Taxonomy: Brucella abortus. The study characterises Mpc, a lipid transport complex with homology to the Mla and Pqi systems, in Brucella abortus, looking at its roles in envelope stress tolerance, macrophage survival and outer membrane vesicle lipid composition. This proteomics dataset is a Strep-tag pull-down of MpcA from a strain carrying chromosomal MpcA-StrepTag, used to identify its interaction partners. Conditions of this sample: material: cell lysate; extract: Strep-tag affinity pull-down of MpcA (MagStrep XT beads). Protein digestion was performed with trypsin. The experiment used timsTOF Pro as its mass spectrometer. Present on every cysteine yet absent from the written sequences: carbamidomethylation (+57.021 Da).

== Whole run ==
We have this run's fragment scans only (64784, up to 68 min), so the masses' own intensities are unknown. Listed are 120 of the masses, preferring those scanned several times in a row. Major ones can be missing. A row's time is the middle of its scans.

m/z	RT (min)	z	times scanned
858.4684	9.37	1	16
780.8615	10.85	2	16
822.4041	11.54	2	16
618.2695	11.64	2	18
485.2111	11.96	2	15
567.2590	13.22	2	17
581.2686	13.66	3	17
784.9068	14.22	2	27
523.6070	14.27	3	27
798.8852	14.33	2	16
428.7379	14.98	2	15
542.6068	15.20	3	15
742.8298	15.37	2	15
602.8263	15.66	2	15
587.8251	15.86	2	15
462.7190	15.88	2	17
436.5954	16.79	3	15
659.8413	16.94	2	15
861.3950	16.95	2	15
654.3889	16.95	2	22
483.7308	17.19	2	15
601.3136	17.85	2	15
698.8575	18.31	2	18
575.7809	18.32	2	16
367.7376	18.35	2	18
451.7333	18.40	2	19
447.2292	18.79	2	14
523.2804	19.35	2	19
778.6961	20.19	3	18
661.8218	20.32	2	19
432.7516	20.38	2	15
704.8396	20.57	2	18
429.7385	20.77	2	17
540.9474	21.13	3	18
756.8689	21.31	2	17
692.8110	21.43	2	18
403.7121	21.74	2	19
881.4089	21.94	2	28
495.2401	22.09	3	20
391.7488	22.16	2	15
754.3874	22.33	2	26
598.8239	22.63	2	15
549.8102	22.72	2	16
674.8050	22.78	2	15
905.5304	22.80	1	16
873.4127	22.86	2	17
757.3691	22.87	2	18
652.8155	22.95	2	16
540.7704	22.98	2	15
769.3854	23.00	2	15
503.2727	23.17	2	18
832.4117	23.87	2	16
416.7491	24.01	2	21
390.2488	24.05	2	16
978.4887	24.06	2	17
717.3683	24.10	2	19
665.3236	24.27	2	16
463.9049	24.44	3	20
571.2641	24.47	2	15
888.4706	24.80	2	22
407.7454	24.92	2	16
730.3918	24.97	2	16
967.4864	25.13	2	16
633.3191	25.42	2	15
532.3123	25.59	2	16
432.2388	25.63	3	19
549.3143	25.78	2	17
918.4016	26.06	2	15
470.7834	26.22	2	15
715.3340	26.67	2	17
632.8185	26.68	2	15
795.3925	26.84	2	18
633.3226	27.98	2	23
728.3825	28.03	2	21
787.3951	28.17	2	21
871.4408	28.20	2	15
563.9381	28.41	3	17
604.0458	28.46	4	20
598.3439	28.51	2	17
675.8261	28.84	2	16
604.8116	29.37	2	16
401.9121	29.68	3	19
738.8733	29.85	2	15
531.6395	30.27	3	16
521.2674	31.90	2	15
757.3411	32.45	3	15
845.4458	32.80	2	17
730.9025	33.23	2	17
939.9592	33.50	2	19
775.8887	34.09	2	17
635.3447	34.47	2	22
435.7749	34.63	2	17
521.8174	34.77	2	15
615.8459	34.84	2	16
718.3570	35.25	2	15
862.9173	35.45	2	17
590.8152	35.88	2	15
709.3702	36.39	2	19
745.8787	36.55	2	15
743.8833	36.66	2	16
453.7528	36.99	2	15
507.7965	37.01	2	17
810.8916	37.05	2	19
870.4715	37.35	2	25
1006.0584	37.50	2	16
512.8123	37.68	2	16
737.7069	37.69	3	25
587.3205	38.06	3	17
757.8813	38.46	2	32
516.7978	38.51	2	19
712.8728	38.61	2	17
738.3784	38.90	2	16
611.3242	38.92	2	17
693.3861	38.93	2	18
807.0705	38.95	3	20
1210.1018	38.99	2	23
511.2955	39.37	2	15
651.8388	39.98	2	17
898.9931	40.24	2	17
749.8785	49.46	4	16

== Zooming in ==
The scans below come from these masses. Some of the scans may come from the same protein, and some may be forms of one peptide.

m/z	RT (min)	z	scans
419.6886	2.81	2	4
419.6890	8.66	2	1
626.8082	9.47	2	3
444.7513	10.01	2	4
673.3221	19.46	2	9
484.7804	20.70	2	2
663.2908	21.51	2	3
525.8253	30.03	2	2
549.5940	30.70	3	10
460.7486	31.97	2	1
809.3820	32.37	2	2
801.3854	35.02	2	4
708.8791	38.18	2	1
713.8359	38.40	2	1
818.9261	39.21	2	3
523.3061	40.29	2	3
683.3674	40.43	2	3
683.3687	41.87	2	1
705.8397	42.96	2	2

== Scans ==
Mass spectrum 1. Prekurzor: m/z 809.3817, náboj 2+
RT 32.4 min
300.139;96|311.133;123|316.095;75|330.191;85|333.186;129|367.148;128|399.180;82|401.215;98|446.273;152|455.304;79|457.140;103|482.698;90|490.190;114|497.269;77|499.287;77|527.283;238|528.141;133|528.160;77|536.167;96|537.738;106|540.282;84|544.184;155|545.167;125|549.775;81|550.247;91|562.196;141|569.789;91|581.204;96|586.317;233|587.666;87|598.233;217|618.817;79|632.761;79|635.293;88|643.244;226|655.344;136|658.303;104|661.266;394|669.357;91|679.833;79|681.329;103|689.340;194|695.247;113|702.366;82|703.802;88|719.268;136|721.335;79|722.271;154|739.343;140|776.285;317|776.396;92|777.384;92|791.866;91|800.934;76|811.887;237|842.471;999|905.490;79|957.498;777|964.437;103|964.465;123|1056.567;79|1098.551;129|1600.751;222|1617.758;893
Candidate: EM(+15.99)GNNVDPDAILASR [probable, 90%]
Source protein: Aminopeptidase N (pepN, Q57EC3)
Matched peaks: 316.10 b(3)-18, 333.19 y(3), 446.27 y(4), 544.18 b(5)-18, 545.17 b(5)-17, 562.20 b(5), 643.24 b(6)-18, 661.27 b(6), 776.29 b(7), 777.38 precursor-64^2, 842.47 y(8), 957.50 y(9), 1056.57 y(10), 1617.76 precursor

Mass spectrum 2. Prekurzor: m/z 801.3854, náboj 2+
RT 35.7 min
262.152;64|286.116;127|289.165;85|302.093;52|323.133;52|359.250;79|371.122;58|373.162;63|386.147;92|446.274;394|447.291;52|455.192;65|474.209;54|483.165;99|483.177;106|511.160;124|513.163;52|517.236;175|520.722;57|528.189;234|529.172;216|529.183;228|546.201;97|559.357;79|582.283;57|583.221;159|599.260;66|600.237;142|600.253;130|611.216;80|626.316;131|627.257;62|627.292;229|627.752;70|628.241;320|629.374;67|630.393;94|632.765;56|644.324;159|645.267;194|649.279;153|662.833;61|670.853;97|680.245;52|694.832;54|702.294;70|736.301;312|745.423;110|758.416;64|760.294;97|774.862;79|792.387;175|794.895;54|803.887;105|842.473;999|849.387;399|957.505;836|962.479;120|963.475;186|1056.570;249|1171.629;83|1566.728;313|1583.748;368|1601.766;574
Compared with scan 1, the neutral mass is about 15.99 Da lighter. Recurring here: that scan's y(4), y(8), y(9) and y(10). Moved by the same mass: scan 1's b(5) to 546.20, b(6) to 645.27, b(7) to 760.29.
Candidate: EMGNNVDPDAILASR [confident, 99%]
Source protein: Aminopeptidase N (pepN, Q57EC3)
Matched peaks: 262.15 y(2), 286.12 int. GNN, 446.27 y(4), 528.19 b(5)-18, 529.17 b(5)-17, 546.20 b(5), 559.36 y(5), 627.26 b(6)-18, 628.24 b(6)-17, 630.39 y(6), 645.27 b(6), 662.83 y(13)-17^2, 745.42 y(7), 760.29 b(7), 792.39 precursor-18^2, 842.47 y(8), 957.51 y(9), 1056.57 y(10), 1601.77 precursor

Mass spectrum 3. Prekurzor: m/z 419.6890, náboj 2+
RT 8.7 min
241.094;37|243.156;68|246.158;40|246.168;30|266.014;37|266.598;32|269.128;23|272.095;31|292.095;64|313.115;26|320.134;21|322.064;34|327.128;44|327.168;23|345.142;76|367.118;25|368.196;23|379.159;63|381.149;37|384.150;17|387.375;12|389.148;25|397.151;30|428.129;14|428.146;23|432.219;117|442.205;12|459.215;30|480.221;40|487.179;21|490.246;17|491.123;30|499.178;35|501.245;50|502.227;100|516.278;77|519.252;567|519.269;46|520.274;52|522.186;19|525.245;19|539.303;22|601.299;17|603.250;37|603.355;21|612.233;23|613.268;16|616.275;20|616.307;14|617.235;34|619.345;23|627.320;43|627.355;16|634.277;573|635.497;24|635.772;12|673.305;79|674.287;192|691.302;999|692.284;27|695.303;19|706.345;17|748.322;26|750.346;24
Candidate: FGDSGEAR [confident, 99%]
Source protein: Aminopeptidase N (pepN, Q57EC3)
Matched peaks: 246.16 y(2), 345.14 int. SGEA, 389.15 b(4)-18, 432.22 y(4), 501.25 y(5)-18, 502.23 y(5)-17, 519.25 y(5), 616.28 y(6)-18, 634.28 y(6), 674.29 y(7)-17, 691.30 y(7)

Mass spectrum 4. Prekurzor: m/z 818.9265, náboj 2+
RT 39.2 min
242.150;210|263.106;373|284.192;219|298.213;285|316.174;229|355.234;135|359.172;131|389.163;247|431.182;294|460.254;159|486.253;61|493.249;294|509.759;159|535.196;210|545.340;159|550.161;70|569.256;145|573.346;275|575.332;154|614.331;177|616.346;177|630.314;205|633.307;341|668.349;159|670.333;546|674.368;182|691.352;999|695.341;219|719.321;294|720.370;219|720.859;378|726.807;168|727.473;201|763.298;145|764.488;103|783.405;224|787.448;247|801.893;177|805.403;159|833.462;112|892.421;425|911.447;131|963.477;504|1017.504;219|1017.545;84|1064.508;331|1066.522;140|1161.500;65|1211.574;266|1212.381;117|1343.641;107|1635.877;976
Candidate: ALIGAFTASNPTGFNR [confident, 99%]
Source protein: Aminopeptidase N (pepN, Q57EC3)
Matched peaks: 242.15 int. IGA, 298.21 b(3), 355.23 b(4), 493.25 y(4), 573.35 b(6), 633.31 y(12)-17^2, 670.33 y(13)^2, 691.35 y(6), 783.41 y(15)^2, 805.40 y(7), 892.42 y(8), 963.48 y(9), 1064.51 y(10), 1211.57 y(11)

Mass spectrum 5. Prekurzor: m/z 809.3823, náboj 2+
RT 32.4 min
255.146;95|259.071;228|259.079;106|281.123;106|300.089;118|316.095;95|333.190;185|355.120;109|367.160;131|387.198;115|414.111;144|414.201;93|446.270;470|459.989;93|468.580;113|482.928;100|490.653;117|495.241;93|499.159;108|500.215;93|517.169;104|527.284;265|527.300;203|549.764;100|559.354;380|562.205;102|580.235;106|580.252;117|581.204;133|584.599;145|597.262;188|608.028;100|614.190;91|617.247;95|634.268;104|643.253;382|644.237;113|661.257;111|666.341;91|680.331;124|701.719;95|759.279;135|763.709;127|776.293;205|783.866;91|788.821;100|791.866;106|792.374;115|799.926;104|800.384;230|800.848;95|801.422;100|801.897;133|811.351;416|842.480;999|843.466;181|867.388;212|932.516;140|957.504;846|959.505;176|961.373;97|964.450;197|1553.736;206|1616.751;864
Same precursor as scan 1 and at about the same time. Recurring here: that scan's b(6), b(7), y(3), y(4), y(8) and y(9).
Candidate: EM(+15.99)GNNVDPDAILASR [probable, 90%]
Source protein: Aminopeptidase N (pepN, Q57EC3)
Matched peaks: 259.07 b(2)-18, 316.10 b(3)-18, 333.19 y(3), 446.27 y(4), 559.35 y(5), 597.26 b(6)-64, 643.25 b(6)-18, 644.24 b(6)-17, 661.26 b(6), 776.29 b(7), 800.38 precursor-18^2, 842.48 y(8), 957.50 y(9)

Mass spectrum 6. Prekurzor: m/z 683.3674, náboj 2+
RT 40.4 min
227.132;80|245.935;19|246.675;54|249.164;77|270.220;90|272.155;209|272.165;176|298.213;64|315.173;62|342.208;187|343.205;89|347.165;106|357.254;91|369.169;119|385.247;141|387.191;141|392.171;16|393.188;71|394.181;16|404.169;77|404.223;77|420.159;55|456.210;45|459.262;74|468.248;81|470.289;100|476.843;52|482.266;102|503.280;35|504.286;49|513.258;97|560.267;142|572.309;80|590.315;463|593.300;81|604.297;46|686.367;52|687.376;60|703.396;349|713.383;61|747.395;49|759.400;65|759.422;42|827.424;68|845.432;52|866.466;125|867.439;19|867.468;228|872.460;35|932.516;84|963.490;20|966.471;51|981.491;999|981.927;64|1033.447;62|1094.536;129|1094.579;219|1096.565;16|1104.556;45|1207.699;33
Candidate: SALLDYLSVQEK [confident, 99%]
Source protein: Aminopeptidase N (pepN, Q57EC3)
Matched peaks: 272.17 b(3), 298.21 int. ALL, 385.25 b(4), 387.19 y(3)-17, 482.27 b(5)-18, 503.28 y(4), 572.31 y(5)-18, 590.32 y(5), 686.37 y(6)-17, 703.40 y(6), 845.43 b(8)-18, 866.47 y(7), 963.49 y(8)-18, 981.49 y(8), 1094.58 y(9)

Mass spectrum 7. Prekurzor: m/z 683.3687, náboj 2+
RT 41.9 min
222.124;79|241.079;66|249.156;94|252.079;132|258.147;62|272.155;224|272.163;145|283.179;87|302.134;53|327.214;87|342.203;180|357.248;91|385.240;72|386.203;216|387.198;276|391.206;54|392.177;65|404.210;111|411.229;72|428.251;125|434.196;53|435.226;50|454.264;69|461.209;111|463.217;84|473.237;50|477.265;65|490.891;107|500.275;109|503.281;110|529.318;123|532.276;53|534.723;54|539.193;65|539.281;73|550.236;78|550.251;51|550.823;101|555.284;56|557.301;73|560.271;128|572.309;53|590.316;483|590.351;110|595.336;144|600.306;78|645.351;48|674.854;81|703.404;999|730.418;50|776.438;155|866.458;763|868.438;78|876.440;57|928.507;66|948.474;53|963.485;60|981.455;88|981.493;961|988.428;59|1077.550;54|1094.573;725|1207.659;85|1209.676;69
Same precursor as scan 6. Shared peaks include scan 6's b(3), b(4), y(4), y(5), y(6), y(7), y(8) and y(9).
Candidate: SALLDYLSVQEK [confident, 99%]
Source protein: Aminopeptidase N (pepN, Q57EC3)
Matched peaks: 258.15 y(2)-18, 272.16 b(3), 342.20 int. LLD, 357.25 a(4), 385.24 b(4), 386.20 y(3)-18, 404.21 y(3), 428.25 int. LSVQ, 500.28 b(5), 503.28 y(4), 539.28 y(9)-17^2, 572.31 y(5)-18, 590.32 y(5), 595.34 y(10)-18^2, 674.85 precursor-17^2, 703.40 y(6), 866.46 y(7), 963.49 y(8)-18, 981.49 y(8), 1077.55 y(9)-17, 1094.57 y(9), 1207.66 y(10)

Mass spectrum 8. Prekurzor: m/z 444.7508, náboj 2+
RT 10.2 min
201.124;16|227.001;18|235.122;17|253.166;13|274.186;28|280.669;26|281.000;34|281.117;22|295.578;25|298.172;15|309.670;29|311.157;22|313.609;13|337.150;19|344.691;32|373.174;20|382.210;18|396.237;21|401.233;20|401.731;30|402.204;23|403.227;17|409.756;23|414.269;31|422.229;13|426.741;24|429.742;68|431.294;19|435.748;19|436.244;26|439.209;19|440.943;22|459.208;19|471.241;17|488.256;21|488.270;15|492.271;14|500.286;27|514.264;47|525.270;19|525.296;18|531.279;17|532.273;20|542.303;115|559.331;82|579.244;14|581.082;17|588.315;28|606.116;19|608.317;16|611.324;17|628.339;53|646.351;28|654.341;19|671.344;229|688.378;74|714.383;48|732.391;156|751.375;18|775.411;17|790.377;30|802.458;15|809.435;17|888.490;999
Candidate: SLEEVRR [confident, 98%]
Source protein: Aminopeptidase N (pepN, Q57EC3)
Matched peaks: 201.12 b(2), 344.69 y(5)^2, 401.23 y(6)^2, 435.75 precursor-18^2, 459.21 b(4), 514.26 int. EEVR, 542.30 y(4)-17, 559.33 y(4), 671.34 y(5)-17, 688.38 y(5), 714.38 b(6), 888.49 precursor

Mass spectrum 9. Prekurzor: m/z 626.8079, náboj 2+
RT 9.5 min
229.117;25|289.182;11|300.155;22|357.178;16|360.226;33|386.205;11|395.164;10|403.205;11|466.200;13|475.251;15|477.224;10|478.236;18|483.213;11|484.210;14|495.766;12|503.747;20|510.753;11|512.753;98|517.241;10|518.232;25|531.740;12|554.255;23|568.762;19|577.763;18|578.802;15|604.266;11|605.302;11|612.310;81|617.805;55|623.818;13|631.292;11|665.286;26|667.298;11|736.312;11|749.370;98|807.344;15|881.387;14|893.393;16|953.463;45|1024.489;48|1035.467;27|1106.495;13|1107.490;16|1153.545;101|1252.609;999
Candidate: VEAGFHHDAAAK [confident, 99%]
Source protein: Aminopeptidase N (pepN, Q57EC3)
Matched peaks: 229.12 b(2), 289.18 y(3), 300.16 b(3), 357.18 b(4), 360.23 y(4), 395.16 int. HDAA, 475.25 y(5), 477.22 y(9)^2, 503.75 y(10)-18^2, 512.75 y(10)^2, 518.23 b(10)^2, 568.76 y(11)-17^2, 612.31 y(6), 617.81 precursor-18^2, 749.37 y(7), 893.39 b(8), 953.46 y(9), 1024.49 y(10), 1035.47 b(10), 1106.50 b(11), 1107.49 b(11) M+1, 1153.55 y(11), 1252.61 precursor

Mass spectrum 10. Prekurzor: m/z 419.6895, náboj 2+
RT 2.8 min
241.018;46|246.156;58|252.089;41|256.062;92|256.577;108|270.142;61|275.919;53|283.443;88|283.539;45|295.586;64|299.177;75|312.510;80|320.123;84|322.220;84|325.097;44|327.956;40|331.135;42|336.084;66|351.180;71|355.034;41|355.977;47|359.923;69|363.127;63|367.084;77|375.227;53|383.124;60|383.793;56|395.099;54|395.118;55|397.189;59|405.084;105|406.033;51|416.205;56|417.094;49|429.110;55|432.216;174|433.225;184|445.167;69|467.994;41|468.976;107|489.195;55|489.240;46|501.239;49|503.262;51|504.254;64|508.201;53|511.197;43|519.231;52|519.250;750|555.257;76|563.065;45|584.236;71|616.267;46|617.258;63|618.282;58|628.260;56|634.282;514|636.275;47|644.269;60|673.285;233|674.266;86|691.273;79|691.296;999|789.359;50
Same precursor as scan 3, but 6 min earlier. Shared peaks include that scan's y(2), y(4), y(5), y(6) and y(7).
Candidate: FGDSGEAR [confident, 99%]
Source protein: Aminopeptidase N (pepN, Q57EC3)
Matched peaks: 246.16 y(2), 320.12 b(3), 432.22 y(4), 501.24 y(5)-18, 519.25 y(5), 616.27 y(6)-18, 617.26 y(6)-17, 634.28 y(6), 673.29 y(7)-18, 674.27 y(7)-17, 691.30 y(7)

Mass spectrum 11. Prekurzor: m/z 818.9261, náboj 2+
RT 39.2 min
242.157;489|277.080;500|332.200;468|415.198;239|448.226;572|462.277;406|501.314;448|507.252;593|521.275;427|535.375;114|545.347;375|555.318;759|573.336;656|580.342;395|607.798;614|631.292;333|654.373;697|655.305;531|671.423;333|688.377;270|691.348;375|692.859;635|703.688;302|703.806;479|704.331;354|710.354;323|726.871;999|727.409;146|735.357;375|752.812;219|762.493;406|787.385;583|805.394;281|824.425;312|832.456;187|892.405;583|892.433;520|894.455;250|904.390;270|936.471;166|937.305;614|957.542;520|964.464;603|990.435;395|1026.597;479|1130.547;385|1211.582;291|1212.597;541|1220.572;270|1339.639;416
The same precursor as scan 4 and at about the same time. Shared peaks include that scan's b(6), y(6), y(7), y(8) and y(11).
Candidate: ALIGAFTASNPTGFNR [probable, 90%]
Source protein: Aminopeptidase N (pepN, Q57EC3)
Matched peaks: 545.35 a(6), 573.34 b(6), 691.35 y(6), 726.87 y(14)^2, 727.41 b(8)-18, 787.39 y(7)-18, 805.39 y(7), 832.46 b(9), 892.43 y(8), 1211.58 y(11), 1339.64 y(13)

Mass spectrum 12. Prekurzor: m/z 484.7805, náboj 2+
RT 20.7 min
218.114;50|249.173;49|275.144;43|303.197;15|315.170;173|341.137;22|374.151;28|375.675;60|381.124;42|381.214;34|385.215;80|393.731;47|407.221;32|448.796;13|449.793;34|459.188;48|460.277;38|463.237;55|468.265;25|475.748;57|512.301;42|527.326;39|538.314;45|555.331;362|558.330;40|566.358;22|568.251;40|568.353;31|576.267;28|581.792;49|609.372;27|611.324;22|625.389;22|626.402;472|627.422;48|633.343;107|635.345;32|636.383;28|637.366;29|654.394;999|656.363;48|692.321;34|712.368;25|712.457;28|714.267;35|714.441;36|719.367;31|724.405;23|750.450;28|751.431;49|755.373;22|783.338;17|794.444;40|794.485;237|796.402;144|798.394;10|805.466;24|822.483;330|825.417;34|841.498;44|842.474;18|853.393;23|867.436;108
Candidate: RVEVAVPAQ [confident, 99%]
Source protein: Secreted protein (BruAb1_0622, Q57ED7)
Matched peaks: 218.11 y(2), 315.17 y(3), 385.22 b(3), 555.33 b(5), 626.40 a(6), 636.38 b(6)-18, 637.37 b(6)-17, 654.39 b(6), 794.44 y(8)-18, 794.49 a(8), 805.47 b(8)-17, 822.48 b(8)
Probable co-eluting peptide: TAYGICGVK (2+), giving 463.24 y(4), 633.34 y(6), 796.40 y(7), 867.44 y(8)

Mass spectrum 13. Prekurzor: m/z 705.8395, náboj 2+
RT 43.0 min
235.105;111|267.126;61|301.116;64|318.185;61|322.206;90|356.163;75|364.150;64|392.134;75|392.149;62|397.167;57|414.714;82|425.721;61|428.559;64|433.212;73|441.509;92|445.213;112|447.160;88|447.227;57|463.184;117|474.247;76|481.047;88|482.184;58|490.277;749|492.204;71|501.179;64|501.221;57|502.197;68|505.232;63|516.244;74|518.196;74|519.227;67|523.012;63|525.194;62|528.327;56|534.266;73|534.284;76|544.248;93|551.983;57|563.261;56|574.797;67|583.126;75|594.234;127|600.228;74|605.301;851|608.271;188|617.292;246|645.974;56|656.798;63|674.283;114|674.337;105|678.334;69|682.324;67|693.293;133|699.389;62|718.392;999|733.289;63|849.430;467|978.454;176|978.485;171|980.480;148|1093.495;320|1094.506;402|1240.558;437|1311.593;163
Candidate: VAFDEMLDPAFR [confident, 99%]
Source protein: Aminopeptidase N (pepN, Q57EC3)
Matched peaks: 318.19 b(3), 433.21 b(4), 463.18 int. AFDE, 490.28 y(4), 544.25 b(5)-18, 605.30 y(5), 693.29 b(6), 718.39 y(6), 849.43 y(7), 978.49 y(8), 1093.50 y(9), 1094.51 y(9) M+1, 1240.56 y(10), 1311.59 y(11)

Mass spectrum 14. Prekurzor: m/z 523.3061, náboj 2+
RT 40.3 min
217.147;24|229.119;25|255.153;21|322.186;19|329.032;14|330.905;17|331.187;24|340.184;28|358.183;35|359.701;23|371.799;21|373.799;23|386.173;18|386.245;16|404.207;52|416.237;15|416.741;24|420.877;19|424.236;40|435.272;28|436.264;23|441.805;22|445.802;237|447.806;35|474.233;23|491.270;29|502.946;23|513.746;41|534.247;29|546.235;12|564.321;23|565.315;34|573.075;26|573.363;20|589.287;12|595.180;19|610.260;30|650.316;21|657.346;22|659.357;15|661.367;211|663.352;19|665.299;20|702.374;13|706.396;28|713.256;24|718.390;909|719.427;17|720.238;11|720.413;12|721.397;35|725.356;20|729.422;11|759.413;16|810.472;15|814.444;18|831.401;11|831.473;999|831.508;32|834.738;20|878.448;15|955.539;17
Candidate: TIIGPELFR [confident, 99%]
Source protein: Aminopeptidase N (pepN, Q57EC3)
Matched peaks: 322.19 y(2), 331.19 y(5)^2, 340.18 int. PEL, 359.70 y(6)^2, 416.24 y(7)^2, 435.27 y(3), 661.37 y(5), 718.39 y(6), 814.44 y(7)-17, 831.47 y(7)

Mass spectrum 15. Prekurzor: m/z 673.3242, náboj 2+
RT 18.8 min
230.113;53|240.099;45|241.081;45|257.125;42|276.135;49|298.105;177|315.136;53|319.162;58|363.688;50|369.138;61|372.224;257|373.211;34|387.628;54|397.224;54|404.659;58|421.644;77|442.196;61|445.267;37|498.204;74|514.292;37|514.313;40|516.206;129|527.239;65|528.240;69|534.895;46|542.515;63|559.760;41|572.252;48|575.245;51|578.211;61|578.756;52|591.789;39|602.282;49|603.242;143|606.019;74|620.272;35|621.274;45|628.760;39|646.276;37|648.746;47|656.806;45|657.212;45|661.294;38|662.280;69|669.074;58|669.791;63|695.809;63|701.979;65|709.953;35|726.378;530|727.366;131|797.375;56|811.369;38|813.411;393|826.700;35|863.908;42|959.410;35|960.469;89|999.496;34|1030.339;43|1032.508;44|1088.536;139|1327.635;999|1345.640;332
Candidate: QEGAFSPDAAPAGK [confident, 99%]
Source protein: Aminopeptidase N (pepN, Q57EC3)
Matched peaks: 230.11 a(2), 240.10 b(2)-18, 241.08 b(2)-17, 276.14 int. GAF, 298.11 b(3)-17, 315.14 b(3), 363.69 y(8)^2, 369.14 b(4)-17, 372.22 y(4), 514.29 y(6), 516.21 b(5)-17, 603.24 b(6)-17, 620.27 b(6), 726.38 y(8), 813.41 y(9), 960.47 y(10), 1088.54 y(12), 1345.64 precursor

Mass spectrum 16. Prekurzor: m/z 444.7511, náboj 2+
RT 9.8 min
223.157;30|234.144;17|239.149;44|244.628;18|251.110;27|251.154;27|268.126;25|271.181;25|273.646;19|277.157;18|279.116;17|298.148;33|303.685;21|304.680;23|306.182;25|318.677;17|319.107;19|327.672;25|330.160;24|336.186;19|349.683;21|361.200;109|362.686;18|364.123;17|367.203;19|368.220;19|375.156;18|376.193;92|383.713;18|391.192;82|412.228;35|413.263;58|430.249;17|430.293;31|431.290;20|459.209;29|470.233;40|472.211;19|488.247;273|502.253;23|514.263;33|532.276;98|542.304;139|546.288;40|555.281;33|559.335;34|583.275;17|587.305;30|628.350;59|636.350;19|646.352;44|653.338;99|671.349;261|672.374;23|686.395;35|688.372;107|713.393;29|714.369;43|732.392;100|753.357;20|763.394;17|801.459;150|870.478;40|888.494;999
The same precursor as scan 8 and at about the same time. The peaks in common include that scan's b(4), b(6), y(4) and y(5).
Candidate: SLEEVRR [confident, 98%]
Source protein: Aminopeptidase N (pepN, Q57EC3)
Matched peaks: 330.16 b(3), 413.26 y(3)-17, 430.29 y(3), 459.21 b(4), 514.26 int. EEVR, 542.30 y(4)-17, 559.34 y(4), 671.35 y(5)-17, 688.37 y(5), 714.37 b(6), 801.46 y(6), 888.49 precursor

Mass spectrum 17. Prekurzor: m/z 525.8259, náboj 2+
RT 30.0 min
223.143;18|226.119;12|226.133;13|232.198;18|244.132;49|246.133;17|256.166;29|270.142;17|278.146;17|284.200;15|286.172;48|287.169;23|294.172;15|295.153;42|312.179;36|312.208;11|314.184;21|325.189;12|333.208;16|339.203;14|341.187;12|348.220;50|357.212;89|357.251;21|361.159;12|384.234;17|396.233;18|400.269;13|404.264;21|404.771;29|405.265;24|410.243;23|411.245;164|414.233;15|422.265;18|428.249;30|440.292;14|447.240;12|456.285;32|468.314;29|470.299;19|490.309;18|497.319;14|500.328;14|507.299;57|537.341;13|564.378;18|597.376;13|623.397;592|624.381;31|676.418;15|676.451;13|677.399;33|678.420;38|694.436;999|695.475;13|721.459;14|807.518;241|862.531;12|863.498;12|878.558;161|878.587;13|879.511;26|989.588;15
Candidate: ATALAVLVHR [confident, 99%]
Source protein: Aminopeptidase N (pepN, Q57EC3)
Matched peaks: 226.12 b(3)-18, 244.13 b(3), 256.17 int. ALA, 295.15 y(2)-17, 312.18 y(2), 312.21 y(5)^2, 339.20 b(4)-18, 357.21 b(4), 404.26 y(7)^2, 410.24 b(5)-18, 411.25 y(3), 428.25 b(5), 490.31 y(9)^2, 507.30 y(4)-17, 623.40 y(5), 677.40 y(6)-17, 694.44 y(6), 721.46 b(8)-18, 807.52 y(7), 878.56 y(8)

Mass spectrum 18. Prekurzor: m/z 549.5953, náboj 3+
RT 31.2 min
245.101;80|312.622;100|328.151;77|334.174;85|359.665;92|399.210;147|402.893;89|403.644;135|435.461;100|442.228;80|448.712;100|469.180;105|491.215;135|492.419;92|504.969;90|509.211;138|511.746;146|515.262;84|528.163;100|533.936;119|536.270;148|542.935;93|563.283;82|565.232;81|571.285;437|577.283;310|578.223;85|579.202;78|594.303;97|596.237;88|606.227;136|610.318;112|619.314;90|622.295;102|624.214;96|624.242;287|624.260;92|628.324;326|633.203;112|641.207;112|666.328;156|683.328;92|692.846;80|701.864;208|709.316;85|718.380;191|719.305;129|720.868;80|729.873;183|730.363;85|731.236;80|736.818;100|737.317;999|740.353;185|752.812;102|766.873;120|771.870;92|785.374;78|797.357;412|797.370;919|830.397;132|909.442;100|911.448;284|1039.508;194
Candidate: unassigned

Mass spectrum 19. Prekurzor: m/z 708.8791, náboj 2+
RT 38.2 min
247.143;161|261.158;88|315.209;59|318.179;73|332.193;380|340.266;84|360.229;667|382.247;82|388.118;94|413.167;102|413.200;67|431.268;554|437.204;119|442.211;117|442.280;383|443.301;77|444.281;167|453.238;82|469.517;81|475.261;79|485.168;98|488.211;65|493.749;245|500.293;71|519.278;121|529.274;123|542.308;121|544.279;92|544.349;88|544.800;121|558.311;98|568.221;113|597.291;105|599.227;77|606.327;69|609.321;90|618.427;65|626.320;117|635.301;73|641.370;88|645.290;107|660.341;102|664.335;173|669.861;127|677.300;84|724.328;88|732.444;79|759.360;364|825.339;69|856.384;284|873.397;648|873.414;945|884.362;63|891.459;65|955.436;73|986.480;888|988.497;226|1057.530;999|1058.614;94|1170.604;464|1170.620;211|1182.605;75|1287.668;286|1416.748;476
Candidate: VFLALNDSDPVAR [confident, 99%]
Source protein: Aminopeptidase N (pepN, Q57EC3)
Matched peaks: 247.14 b(2), 261.16 int. FL, 360.23 b(3), 431.27 b(4), 437.20 y(8)^2, 442.28 y(4), 493.75 y(9)^2, 529.27 y(10)^2, 544.35 b(5), 626.32 y(6)-18, 641.37 b(6)-17, 759.36 y(7), 856.38 y(8)-17, 873.41 y(8), 986.48 y(9), 1057.53 y(10), 1170.60 y(11), 1416.75 precursor

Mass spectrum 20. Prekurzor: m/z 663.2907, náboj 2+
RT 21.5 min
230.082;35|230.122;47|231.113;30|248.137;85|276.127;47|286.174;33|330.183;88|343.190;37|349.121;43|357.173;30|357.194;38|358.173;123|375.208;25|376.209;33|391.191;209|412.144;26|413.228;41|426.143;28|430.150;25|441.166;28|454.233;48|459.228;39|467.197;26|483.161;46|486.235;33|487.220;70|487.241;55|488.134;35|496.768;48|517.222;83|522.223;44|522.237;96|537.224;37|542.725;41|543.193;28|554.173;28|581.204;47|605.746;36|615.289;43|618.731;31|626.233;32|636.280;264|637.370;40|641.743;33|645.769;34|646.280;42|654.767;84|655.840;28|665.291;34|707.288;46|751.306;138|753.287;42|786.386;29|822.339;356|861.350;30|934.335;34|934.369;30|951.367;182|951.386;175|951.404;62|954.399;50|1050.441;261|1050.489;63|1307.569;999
Candidate: QFVEADNMTDR [confident, 99%]
Source protein: Aminopeptidase N (pepN, Q57EC3)
Matched peaks: 248.14 a(2), 357.19 b(3)-18, 358.17 b(3)-17, 375.21 b(3), 391.19 y(3), 467.20 y(8)-18^2, 486.24 b(4)-18, 487.22 b(4)-17, 517.22 y(9)-17^2, 522.24 y(4), 636.28 y(5), 654.77 precursor-17^2, 751.31 y(6), 822.34 y(7), 934.37 y(8)-17, 951.39 y(8), 1050.44 y(9)

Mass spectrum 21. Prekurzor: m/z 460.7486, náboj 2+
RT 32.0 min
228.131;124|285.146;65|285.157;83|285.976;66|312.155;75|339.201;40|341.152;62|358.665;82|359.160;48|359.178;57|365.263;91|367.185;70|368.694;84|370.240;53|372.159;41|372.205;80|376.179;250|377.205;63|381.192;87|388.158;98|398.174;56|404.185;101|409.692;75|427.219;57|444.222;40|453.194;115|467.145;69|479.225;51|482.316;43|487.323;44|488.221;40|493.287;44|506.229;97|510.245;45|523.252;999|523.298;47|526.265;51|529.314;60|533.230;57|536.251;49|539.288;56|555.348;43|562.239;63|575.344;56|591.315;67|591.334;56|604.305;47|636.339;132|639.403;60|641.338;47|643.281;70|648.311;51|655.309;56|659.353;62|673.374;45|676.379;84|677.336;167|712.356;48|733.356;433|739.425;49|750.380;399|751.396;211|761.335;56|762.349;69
Candidate: GLNIFNDK [confident, 99%]
Source protein: Aminopeptidase N (pepN, Q57EC3)
Matched peaks: 285.16 b(3), 359.16 y(3)-17, 367.19 y(6)-17^2, 506.23 y(4)-17, 523.25 y(4), 636.34 y(5), 641.34 b(6)-18, 659.35 b(6), 733.36 y(6)-17, 750.38 y(6)

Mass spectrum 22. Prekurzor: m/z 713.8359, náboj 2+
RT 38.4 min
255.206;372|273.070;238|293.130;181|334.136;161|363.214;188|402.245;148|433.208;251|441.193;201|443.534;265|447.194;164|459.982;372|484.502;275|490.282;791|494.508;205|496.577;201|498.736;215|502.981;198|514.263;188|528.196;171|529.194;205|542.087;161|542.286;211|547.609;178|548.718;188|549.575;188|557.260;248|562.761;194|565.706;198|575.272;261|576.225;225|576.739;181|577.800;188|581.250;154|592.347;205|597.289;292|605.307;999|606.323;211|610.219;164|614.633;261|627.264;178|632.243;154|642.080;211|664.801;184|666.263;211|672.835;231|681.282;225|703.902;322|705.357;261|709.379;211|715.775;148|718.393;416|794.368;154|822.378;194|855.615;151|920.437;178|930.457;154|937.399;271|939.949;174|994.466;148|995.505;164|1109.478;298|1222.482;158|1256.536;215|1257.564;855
Relative to scan 13, this peptide measures about 15.99 Da heavier. Shared peaks include that scan's b(4), y(4), y(5) and y(6). Shifted by that mass: that scan's y(8) to 994.47, y(9) to 1109.48.
Candidate: VAFDEM(+15.99)LDPAFR [probable, 90%]
Source protein: Aminopeptidase N (pepN, Q57EC3)
Matched peaks: 433.21 b(4), 490.28 y(4), 605.31 y(5), 718.39 y(6), 822.38 b(7), 937.40 b(8), 994.47 y(8), 1109.48 y(9)

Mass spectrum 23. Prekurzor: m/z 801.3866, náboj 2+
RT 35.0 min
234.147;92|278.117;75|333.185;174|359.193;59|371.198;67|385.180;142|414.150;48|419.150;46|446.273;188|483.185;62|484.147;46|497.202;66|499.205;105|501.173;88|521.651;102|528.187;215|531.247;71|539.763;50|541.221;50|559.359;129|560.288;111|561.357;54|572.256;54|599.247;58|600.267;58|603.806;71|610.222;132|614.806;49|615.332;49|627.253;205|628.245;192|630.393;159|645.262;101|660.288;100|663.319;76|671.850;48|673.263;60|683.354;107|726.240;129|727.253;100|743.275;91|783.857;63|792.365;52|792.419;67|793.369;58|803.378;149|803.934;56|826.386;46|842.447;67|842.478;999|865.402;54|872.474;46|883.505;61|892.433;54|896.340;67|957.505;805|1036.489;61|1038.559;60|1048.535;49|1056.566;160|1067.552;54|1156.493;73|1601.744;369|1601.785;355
Same precursor as scan 2. Shared peaks include scan 2's b(6), y(4), y(5), y(6), y(8), y(9) and y(10).
Candidate: EMGNNVDPDAILASR [confident, 99%]
Source protein: Aminopeptidase N (pepN, Q57EC3)
Matched peaks: 333.19 y(3), 385.18 int. GNNV, 414.15 b(4)-18, 446.27 y(4), 528.19 b(5)-18, 559.36 y(5), 627.25 b(6)-18, 628.25 b(6)-17, 630.39 y(6), 645.26 b(6), 743.28 b(7)-17, 792.37 precursor-18^2, 842.48 y(8), 957.51 y(9), 1038.56 y(10)-18, 1056.57 y(10), 1156.49 b(11)

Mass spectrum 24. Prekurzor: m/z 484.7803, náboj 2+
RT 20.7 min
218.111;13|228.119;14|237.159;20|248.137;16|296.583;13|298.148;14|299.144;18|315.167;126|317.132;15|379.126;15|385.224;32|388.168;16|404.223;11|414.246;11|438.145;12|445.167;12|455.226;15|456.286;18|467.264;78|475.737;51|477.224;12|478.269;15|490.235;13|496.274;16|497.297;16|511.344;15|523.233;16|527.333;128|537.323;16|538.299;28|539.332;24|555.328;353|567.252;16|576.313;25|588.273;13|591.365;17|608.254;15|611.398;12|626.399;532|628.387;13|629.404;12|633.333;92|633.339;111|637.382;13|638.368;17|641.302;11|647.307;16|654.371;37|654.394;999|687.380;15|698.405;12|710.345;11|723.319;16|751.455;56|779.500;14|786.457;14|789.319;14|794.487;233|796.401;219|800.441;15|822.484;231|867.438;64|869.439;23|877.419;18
The same precursor as scan 12 and at about the same time. Recurring here: that scan's b(3), b(5), b(6), b(8), y(2) and y(3).
Candidate: RVEVAVPAQ [confident, 99%]
Source protein: Secreted protein (BruAb1_0622, Q57ED7)
Matched peaks: 218.11 y(2), 315.17 y(3), 385.22 b(3), 467.26 b(4)-17, 527.33 a(5), 537.32 b(5)-18, 538.30 b(5)-17, 555.33 b(5), 626.40 a(6), 654.39 b(6), 751.46 b(7), 794.49 a(8), 822.48 b(8)
Probable co-eluting peptide: TAYGICGVK (2+), giving 633.34 y(6), 723.32 b(7), 796.40 y(7), 867.44 y(8)

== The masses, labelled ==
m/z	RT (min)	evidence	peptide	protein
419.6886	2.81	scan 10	FGDSGEAR	pepN
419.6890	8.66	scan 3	FGDSGEAR	pepN
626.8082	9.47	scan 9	VEAGFHHDAAAK	pepN
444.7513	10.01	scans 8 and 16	SLEEVRR	pepN
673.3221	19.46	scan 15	QEGAFSPDAAPAGK	pepN
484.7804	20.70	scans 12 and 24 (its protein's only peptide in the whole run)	RVEVAVPAQ	Secreted protein (Q57ED7) (rests on one peptide)
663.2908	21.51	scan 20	QFVEADNMTDR	pepN
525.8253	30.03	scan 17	ATALAVLVHR	pepN
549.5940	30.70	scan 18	not assigned	-
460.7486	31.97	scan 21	GLNIFNDK	pepN
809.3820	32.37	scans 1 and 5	EM(+15.99)GNNVDPDAILASR	pepN
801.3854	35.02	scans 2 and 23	EMGNNVDPDAILASR	pepN
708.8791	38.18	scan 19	VFLALNDSDPVAR	pepN
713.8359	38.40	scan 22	VAFDEM(+15.99)LDPAFR	pepN
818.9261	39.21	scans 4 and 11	ALIGAFTASNPTGFNR	pepN
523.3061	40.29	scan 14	TIIGPELFR	pepN
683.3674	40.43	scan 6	SALLDYLSVQEK	pepN
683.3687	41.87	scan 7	SALLDYLSVQEK	pepN
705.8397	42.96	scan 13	VAFDEMLDPAFR	pepN

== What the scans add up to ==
- Scans 1, 2, 3, 4, 5, 6, 7, 8, 9, 10, 11, 13, 14, 15, 16, 17, 19, 20, 21, 22 and 23: 13 peptides of Aminopeptidase N (pepN, Q57EC3). These scans cover residues 276-283, 402-410, 457-468, 563-575, 613-624, 639-653, 677-690, 695-706, 714-742, 797-812 and 848-854 of its 883 residues.